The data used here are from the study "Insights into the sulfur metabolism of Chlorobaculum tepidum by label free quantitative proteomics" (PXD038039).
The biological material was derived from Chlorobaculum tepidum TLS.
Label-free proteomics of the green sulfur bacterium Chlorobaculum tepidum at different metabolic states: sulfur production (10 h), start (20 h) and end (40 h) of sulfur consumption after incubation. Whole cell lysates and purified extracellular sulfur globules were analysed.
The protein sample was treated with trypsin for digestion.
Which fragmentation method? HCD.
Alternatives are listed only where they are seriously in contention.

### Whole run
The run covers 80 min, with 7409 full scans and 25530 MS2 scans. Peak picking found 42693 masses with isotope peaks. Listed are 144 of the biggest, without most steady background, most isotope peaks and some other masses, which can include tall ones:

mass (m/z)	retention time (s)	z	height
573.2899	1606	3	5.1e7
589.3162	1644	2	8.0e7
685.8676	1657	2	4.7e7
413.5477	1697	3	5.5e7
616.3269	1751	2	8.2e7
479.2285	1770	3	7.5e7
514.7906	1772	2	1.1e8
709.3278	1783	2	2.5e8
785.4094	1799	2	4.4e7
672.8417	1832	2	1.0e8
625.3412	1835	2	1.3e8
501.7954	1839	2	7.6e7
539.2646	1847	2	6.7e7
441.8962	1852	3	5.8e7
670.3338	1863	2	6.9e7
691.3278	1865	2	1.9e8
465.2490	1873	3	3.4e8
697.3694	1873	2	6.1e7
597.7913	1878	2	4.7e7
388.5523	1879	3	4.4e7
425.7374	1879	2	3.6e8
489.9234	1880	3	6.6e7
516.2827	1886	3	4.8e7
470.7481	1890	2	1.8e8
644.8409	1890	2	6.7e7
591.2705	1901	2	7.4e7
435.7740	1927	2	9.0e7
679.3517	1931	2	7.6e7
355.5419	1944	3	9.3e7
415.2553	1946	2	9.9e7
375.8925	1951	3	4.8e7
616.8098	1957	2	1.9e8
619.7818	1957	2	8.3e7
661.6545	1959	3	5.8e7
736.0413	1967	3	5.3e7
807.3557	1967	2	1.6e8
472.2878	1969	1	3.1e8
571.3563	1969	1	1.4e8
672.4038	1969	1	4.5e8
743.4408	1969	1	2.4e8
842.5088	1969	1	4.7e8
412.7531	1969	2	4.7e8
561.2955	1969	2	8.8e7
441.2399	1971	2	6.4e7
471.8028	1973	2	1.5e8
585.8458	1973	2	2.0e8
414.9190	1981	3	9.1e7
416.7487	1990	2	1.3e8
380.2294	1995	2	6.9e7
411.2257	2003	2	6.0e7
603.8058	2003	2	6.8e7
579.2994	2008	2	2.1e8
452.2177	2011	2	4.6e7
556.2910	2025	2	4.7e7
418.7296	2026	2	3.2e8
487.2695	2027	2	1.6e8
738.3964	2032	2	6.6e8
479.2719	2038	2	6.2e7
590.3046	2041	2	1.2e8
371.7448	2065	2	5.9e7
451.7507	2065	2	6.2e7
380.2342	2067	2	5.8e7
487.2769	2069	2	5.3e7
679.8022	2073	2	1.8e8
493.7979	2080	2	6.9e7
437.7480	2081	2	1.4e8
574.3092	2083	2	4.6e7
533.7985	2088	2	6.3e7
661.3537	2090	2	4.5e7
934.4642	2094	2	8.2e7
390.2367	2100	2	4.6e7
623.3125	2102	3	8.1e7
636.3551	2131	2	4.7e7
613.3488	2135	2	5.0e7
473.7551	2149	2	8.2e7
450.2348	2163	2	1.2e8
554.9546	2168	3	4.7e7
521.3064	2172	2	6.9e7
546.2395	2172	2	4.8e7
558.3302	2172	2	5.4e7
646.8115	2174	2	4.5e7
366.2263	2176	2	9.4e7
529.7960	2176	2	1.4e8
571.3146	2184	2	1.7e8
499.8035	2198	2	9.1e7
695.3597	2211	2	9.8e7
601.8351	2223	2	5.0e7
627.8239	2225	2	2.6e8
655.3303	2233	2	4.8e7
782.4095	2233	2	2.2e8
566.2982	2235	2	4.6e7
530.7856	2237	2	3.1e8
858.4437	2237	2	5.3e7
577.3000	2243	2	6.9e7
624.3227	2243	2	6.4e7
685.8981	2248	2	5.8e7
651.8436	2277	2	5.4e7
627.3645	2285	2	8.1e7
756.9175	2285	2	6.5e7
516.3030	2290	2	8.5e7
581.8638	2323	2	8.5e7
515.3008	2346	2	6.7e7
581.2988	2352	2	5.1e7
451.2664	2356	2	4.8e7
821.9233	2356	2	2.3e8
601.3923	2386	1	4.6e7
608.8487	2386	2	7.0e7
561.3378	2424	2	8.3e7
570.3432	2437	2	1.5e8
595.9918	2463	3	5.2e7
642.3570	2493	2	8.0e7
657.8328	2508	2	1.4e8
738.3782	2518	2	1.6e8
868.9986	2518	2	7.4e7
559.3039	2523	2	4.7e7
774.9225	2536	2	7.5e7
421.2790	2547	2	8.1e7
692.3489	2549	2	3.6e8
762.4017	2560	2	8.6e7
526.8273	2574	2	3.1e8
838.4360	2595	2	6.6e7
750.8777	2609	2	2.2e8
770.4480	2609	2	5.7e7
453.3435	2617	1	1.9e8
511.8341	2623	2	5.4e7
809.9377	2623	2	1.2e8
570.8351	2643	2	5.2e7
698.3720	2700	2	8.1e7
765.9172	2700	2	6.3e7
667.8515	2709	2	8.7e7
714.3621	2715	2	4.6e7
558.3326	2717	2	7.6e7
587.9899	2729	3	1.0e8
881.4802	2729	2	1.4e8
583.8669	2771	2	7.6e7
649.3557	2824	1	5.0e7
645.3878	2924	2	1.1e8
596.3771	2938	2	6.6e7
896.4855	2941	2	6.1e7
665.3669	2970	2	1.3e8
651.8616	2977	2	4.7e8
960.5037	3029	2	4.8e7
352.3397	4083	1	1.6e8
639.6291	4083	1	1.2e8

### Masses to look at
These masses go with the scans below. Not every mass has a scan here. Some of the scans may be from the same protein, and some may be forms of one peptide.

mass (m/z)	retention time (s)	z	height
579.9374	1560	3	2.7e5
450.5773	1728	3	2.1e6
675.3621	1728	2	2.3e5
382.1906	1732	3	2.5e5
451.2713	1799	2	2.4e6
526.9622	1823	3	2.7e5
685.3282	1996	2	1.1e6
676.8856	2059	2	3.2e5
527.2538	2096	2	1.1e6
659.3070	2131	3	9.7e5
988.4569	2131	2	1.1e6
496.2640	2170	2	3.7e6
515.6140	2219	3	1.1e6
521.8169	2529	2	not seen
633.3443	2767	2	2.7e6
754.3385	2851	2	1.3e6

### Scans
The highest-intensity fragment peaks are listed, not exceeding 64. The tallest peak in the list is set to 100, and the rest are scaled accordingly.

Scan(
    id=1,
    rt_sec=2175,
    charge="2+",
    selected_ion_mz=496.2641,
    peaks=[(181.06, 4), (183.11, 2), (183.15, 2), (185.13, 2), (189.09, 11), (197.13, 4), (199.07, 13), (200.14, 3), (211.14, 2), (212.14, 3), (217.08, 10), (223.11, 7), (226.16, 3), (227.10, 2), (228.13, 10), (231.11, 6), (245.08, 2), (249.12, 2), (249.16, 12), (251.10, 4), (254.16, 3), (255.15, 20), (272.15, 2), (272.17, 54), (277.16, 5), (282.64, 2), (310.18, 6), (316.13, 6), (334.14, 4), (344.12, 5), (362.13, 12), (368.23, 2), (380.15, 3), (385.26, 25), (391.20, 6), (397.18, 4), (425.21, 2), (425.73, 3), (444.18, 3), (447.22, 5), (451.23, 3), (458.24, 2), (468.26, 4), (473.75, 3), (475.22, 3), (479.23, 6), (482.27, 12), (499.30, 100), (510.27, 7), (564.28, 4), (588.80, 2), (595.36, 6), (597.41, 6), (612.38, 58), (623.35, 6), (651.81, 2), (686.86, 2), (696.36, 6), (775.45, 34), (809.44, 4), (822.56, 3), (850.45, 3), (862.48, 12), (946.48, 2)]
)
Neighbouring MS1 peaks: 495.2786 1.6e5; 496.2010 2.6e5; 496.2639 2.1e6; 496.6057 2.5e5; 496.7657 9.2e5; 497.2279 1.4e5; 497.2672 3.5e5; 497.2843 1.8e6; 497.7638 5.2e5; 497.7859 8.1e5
Marked peaks: y4 (499.30) | y5 (612.38) | y2 (272.17) | y6 (775.45) | y3 (385.26) | y2-NH3 (255.15) | b2-H2O (199.07) | y4-NH3 (482.27) | b3-H2O (362.13) | internal-YL-CO (249.16) | y7 (862.48) | a2 (189.09) | internal-LN (228.13) | b2 (217.08) | internal-SY-CO (223.11) | internal-YLN (391.20) | y5-NH3 (595.36) | internal-YL (277.16) | internal-SY (251.10) | internal-LN-CO (200.14) | b3 (380.15) | b4-H2O (475.22) | y2-H2O (254.16) | internal-IP (211.14) | internal-IP-CO (183.15) | y3-NH3 (368.23)
Proposed sequence: ESYLNIPR
Est. probability: 0.99

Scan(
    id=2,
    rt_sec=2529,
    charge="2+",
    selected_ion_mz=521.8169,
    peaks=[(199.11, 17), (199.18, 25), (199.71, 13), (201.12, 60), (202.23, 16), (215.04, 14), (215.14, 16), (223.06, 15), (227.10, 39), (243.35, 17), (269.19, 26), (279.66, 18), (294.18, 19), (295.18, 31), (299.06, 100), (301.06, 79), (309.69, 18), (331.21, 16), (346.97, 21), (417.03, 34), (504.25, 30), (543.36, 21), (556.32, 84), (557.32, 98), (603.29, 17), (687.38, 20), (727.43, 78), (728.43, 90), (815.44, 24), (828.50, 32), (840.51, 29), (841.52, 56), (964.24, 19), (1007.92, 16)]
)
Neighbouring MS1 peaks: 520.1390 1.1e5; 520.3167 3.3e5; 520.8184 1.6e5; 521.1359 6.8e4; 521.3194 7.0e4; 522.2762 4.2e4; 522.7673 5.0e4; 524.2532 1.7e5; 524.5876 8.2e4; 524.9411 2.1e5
Marked peaks: y8 (828.50) | y5 (543.36) | b2 (215.14) | y3 (331.21)
Proposed sequence: ITGIDLVVGR
Est. probability: 0.90

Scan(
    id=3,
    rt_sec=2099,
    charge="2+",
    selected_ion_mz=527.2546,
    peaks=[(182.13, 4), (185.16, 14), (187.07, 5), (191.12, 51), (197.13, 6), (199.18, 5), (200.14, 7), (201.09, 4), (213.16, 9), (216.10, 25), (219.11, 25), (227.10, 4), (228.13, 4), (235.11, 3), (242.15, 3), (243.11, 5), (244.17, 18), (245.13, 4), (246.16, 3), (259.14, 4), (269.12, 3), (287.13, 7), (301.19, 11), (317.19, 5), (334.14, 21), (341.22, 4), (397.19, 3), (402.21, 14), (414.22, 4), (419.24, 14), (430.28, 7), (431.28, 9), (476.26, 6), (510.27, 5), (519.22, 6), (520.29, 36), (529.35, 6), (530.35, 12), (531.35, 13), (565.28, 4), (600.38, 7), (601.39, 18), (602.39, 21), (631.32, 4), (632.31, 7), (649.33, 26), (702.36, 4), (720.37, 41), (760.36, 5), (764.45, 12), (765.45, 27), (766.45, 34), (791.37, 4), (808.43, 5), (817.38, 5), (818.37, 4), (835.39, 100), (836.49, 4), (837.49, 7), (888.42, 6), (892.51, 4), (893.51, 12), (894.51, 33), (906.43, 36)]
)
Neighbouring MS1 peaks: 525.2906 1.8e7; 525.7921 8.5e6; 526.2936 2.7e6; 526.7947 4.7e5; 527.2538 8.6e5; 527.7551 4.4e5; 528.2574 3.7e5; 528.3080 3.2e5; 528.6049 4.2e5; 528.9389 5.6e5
Marked peaks: y7 (835.39) | a2 (191.12) | y6 (720.37) | y8 (906.43) | y4 (520.29) | y5 (649.33) | b2 (219.11) | b3 (334.14) | y3 (419.24) | y3-NH3 (402.21) | y5-NH3 (632.31) | y8-H2O (888.42) | y7-H2O (817.38) | internal-AD (187.07) | y5-H2O (631.32) | y7-NH3 (818.37) | internal-PF (245.13) | internal-AE (201.09) | y6-H2O (702.36)
Proposed sequence: FADAETPFR
Est. probability: 0.99

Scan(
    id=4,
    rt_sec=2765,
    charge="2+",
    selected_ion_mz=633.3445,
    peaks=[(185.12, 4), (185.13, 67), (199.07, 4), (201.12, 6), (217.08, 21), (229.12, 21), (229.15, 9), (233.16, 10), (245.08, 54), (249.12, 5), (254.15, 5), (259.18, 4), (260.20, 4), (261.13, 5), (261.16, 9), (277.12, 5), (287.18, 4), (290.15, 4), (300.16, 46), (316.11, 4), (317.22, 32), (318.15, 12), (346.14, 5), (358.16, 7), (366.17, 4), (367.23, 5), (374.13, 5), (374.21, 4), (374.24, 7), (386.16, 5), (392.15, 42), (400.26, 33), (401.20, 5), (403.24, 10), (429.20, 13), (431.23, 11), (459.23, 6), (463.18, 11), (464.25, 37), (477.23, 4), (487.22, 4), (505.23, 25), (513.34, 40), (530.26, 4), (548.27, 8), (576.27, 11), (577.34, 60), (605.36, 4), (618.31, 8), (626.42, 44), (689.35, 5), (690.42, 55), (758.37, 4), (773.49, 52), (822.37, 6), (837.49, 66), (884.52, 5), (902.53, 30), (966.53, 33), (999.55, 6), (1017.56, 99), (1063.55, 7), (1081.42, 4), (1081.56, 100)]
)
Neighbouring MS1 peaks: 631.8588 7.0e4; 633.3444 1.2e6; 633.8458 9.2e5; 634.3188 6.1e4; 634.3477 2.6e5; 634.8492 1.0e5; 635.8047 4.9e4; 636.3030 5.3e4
Marked peaks: y9 (1081.56) | y9-CH4SO (1017.56) | b2 (185.13) | y7 (837.49) | y5 (577.34) | y6 (690.42) | internal-DE (245.08) | y7-CH4SO (773.49) | b3 (300.16) | y6-CH4SO (626.42) | internal-DEF (392.15) | y5-CH4SO (513.34) | y4 (464.25) | y8 (966.53) | y4-CH4SO (400.26) | y3 (317.22) | y8-CH4SO (902.53) | internal-LDEF (505.23) | internal-DE-CO (217.08) | internal-LD (229.12) | b4 (429.20) | internal-IM[Oxidation]G (318.15) | b5 (576.27) | internal-IIM[Oxidation]G (431.23) | internal-FI-CO (233.16) | internal-FI (261.16) | a5 (548.27) | internal-FII (374.24) | y9-H2O (1063.55) | internal-LDE (358.16) | internal-LD-CO (201.12) | b6 (689.35) | internal-IM[Oxidation] (261.13) | internal-EF (277.12) | a4 (401.20) | internal-DEF-H2O (374.13) | internal-EF-CO (249.12) | y2 (260.20) | internal-IIM[Oxidation] (374.21)
Proposed sequence: ALDEFIIM[Oxidation]GIK
Est. probability: 0.99

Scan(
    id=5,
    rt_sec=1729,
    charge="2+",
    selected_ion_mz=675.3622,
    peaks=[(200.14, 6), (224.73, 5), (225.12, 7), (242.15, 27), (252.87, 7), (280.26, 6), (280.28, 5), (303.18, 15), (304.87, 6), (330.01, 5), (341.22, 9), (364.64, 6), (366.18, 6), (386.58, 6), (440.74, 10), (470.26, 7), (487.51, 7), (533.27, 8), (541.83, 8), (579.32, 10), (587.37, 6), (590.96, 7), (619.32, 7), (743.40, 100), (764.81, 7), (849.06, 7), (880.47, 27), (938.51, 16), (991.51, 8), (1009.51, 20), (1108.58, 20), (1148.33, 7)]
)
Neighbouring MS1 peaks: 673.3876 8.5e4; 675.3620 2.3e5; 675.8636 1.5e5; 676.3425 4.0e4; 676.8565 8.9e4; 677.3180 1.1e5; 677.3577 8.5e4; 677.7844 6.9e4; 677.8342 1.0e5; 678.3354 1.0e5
Marked peaks: y6 (743.40) | b2 (242.15) | y7 (880.47) | y8 (1009.51) | y9 (1108.58) | y2 (303.18) | y7++ (440.74) | b3 (341.22) | y4 (533.27) | b4 (470.26) | b2-NH3 (225.12) | internal-VEH (366.18)
Proposed sequence: IQVEHPITEQR
Est. probability: 0.99

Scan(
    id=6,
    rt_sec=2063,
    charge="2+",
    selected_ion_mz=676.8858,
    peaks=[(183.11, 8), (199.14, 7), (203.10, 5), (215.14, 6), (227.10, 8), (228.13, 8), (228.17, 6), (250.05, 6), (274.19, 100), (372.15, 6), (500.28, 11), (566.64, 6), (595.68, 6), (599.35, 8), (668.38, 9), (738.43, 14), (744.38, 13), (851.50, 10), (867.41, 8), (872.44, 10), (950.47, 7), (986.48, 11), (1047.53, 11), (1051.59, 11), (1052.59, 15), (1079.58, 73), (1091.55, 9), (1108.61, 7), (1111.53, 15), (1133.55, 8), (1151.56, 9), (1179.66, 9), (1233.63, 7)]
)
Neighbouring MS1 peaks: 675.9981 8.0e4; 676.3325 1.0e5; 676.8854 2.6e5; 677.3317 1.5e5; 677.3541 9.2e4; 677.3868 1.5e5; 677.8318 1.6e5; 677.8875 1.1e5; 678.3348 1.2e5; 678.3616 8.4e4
Marked peaks: y2 (274.19) | b9 (1079.58) | y6-NH3 (738.43) | y4 (500.28) | a9 (1051.59) | y7-NH3 (851.50) | p-NH3++ (668.38) | b2 (228.13) | y5 (599.35) | internal-PE (227.10) | y9-NH3 (1108.61) | internal-NEQ (372.15)
Proposed sequence: INEQIRVPEVR
Est. probability: 0.90

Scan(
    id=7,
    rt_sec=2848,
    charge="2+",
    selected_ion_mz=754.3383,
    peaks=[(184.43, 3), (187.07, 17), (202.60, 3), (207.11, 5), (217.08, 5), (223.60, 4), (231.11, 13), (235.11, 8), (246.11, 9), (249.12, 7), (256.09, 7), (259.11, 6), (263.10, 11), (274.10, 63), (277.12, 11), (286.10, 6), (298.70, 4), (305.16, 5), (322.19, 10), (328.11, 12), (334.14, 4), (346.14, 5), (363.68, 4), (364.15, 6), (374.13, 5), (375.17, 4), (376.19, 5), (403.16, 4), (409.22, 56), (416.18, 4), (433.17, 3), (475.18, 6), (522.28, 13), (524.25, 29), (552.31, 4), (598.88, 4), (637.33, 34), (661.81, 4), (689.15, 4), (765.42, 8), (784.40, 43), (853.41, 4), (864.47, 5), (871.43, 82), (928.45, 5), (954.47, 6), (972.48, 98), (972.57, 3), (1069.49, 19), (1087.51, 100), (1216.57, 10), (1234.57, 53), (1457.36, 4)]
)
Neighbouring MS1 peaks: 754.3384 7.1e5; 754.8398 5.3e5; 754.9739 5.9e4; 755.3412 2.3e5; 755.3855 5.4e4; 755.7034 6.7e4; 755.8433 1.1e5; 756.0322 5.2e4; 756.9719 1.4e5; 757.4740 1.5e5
Marked peaks: y9 (1087.51) | y8 (972.48) | y7 (871.43) | b3 (274.10) | y3 (409.22) | y10 (1234.57) | y6 (784.40) | y5 (637.33) | y4 (524.25) | y9-H2O (1069.49) | internal-GE (187.07) | internal-EF (277.12) | internal-FD (263.10) | y10-H2O (1216.57) | y2 (322.19) | a3 (246.11) | internal-SF (235.11) | b3-H2O (256.09) | internal-EF-CO (249.12) | y8-H2O (954.47) | internal-EF-H2O (259.11) | internal-FDT (364.15) | internal-SF-CO (207.11) | y2-NH3 (305.16) | internal-FLD (376.19) | internal-DT (217.08) | internal-FDT-H2O (346.14) | internal-GEF (334.14) | b4-H2O (403.16) | y7-H2O (853.41)
Proposed sequence: SGEFDTSFLDSFR
Est. probability: 0.99

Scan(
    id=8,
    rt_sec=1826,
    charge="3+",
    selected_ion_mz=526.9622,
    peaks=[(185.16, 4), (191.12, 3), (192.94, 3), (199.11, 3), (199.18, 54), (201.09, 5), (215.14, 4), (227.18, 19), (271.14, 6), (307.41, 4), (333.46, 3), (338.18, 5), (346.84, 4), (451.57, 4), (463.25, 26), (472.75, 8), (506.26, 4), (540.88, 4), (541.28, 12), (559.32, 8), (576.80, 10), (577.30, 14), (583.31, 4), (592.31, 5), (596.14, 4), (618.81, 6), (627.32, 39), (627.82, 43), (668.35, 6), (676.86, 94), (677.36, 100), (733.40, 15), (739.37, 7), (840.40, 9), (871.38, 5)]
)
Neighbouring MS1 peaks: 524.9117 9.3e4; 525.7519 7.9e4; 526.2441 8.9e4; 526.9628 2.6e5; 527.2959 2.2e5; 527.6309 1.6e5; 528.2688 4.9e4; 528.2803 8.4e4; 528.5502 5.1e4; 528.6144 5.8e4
Marked peaks: y12++ M+1 (677.36) | y12++ (676.86) | a2 (199.18) | y11++ M+1 (627.82) | y11++ (627.32) | b2 (227.18) | y13++ (733.40) | y9++ (541.28) | y10++ (576.80) | y8++ (472.75) | y5 (559.32) | y11-NH3++ (618.81) | y12-NH3++ (668.35) | internal-EA (201.09) | y12+++ (451.57)
Proposed sequence: LIVTAHNRDEAIAR
Est. probability: 0.99

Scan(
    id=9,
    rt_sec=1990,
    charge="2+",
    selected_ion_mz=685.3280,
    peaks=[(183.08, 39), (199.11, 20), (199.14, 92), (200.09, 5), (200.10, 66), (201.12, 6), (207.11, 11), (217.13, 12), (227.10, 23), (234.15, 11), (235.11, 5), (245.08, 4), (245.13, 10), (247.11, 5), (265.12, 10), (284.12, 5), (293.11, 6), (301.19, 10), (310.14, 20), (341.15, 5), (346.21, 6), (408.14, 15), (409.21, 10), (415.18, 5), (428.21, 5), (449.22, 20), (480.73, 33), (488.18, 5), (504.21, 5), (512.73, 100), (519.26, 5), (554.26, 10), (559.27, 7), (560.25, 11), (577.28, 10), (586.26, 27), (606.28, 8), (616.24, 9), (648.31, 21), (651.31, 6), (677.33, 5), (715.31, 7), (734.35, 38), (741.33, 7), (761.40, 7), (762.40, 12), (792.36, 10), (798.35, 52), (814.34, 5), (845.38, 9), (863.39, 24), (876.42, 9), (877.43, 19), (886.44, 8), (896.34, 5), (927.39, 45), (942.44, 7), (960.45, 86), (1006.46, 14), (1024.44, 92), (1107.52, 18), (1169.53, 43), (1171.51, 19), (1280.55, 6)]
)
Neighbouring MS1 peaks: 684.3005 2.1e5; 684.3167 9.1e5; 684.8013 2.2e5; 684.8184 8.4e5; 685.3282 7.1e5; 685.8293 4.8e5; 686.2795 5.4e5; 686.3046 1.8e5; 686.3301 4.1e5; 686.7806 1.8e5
Marked peaks: y9++ (512.73) | b2 (199.14) | y9 (1024.44) | y9-CH4SO (960.45) | y7 (798.35) | y8 (927.39) | y7-CH4SO (734.35) | y9-CH4SO++ (480.73) | y10++ (586.26) | y8-CH4SO (863.39) | y2 (310.14) | y10 (1171.51) | y10-CH4SO (1107.52) | y10-CH4SO++ (554.26) | y3 (409.21) | internal-PEGGM[Oxidation]Q (616.24) | y6 (741.33) | y2-NH3 (293.11) | b3 (346.21) | y4-H2O (519.26) | internal-PEGGM[Oxidation] (488.18) | y6-CH4SO (677.33) | internal-PEGG (341.15) | internal-PEG (284.12) | y9-NH3++ (504.21)
Proposed sequence: VVFPEGGM[Oxidation]QVM[Dioxidation]K
Est. probability: 0.90

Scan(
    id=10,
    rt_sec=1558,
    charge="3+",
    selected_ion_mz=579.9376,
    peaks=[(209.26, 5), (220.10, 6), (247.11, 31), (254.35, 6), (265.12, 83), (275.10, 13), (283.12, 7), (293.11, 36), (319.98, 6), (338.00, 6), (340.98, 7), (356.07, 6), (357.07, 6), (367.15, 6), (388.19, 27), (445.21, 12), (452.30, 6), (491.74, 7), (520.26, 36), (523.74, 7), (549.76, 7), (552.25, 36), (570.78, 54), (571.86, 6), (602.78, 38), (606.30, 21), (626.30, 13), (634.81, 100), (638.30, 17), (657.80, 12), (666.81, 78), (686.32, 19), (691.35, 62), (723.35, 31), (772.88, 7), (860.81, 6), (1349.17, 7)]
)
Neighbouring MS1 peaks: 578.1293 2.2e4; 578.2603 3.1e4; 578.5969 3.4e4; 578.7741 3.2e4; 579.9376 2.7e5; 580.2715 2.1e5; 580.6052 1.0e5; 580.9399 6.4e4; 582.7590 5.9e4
Marked peaks: y14-CH4SO++ (634.81) | a2 (265.12) | y14++ (666.81) | y15-CH4SO++ (691.35) | y12-CH4SO++ (570.78) | y12++ (602.78) | y11-CH4SO++ (520.26) | y11++ (552.25) | b2 (293.11) | y15++ (723.35) | b3-H2O (388.19) | y13-CH4SO++ (606.30) | y7 (686.32) | y13++ (638.30) | b2-H2O (275.10) | y14-H2O++ (657.80) | b4-H2O (445.21) | y10++ (523.74) | y10-CH4SO++ (491.74)
Proposed sequence: EYLGATGGM[Oxidation]RPQGGGDR
Est. probability: 0.90

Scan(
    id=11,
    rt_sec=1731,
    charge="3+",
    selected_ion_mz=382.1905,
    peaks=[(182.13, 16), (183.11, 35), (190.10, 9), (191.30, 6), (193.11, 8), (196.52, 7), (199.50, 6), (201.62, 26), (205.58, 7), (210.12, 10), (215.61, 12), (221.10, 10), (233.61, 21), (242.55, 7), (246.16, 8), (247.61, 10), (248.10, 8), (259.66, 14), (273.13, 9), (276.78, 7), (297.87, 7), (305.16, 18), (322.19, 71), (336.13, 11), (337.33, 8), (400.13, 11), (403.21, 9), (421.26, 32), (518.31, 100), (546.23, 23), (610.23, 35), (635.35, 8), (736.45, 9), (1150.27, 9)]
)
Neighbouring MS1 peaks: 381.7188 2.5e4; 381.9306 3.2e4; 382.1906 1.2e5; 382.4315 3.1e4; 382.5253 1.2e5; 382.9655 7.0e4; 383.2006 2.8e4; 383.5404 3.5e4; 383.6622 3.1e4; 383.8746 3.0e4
Marked peaks: y4 (518.31) | y2 (322.19) | b5-NH3 (610.23) | y3 (421.26) | y2-NH3 (305.16) | y4++ (259.66) | internal-M[Oxidation]HD (400.13) | b4-H2O++ (247.61) | b2-H2O (210.12) | b4-NH3++ (248.10)
Proposed sequence: QVM[Oxidation]HDPVFR
Est. probability: 0.90

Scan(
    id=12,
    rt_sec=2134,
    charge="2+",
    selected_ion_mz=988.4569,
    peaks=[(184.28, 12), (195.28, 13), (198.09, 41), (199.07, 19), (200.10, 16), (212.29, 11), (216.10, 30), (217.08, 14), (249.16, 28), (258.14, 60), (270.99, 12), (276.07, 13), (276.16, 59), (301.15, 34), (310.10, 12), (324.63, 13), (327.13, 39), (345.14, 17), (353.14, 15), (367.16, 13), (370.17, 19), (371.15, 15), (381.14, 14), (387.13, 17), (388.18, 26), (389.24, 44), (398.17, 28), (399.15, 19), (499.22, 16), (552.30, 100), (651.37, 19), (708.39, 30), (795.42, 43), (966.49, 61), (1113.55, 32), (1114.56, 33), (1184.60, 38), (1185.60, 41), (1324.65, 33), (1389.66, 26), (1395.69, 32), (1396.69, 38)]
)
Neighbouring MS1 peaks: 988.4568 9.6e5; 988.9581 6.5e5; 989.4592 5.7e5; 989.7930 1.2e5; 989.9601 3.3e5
Marked peaks: y4 (552.30) | y9 (966.49) | y2-H2O (258.14) | y2 (276.16) | y3 (389.24) | y7 (795.42) | internal-QS-H2O (198.09) | y11 M+1 (1185.60) | internal-QSE-H2O (327.13) | y11 (1184.60) | y14-CH4SO M+1 (1396.69) | b3 (301.15) | y10 M+1 (1114.56) | y13-CH4SO (1324.65) | y14-CH4SO (1395.69) | y10 (1113.55) | y6 (708.39) | internal-QS (216.10) | b4 (388.18) | b4-H2O (370.17) | y5 (651.37) | internal-SE-H2O (199.07) | internal-QSE (345.14) | internal-AQ (200.10) | b5-H2O (499.22) | b4-NH3 (371.15) | internal-SE (217.08)
Proposed sequence: TAQSEAGM[Oxidation]AFGNSGVYIEK
Est. probability: 0.99

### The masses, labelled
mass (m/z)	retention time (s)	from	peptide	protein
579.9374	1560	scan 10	EYLGATGGM[Oxidation]RPQGGGDR	sppA
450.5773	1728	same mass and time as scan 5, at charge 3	IQVEHPITEQR	accC
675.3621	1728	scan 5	IQVEHPITEQR	accC
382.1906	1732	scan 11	QVM[Oxidation]HDPVFR	accC
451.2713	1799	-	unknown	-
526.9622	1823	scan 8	LIVTAHNRDEAIAR	accC
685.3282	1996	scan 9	VVFPEGGM[Oxidation]QVM[Dioxidation]K	infC
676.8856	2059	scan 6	INEQIRVPEVR	infC
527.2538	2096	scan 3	FADAETPFR	sppA
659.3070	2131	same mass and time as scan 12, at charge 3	TAQSEAGM[Oxidation]AFGNSGVYIEK	accC
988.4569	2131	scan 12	TAQSEAGM[Oxidation]AFGNSGVYIEK	accC
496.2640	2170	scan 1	ESYLNIPR	accC
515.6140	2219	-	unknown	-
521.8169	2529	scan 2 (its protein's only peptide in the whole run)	ITGIDLVVGR	hypA (rests on one peptide)
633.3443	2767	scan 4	ALDEFIIM[Oxidation]GIK	accC
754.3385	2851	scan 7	SGEFDTSFLDSFR	accC

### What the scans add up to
- Scans 1, 4, 5, 7, 8, 11 and 12: 7 peptides of Biotin carboxylase (accC, Q8KG13). These scans cover residues 58-65, 183-201, 293-303, 387-400, 404-414 and 422-443 of its 447 residues.
- Scans 3 and 10: 2 peptides of Protease IV (sppA, Q8KBY8). These scans cover residues 283-299 and 435-443 of its 597 residues.
- Scans 6 and 9: 2 peptides of Translation initiation factor IF-3 (infC, Q8KAM9). These scans cover residues 18-40 of its 213 residues.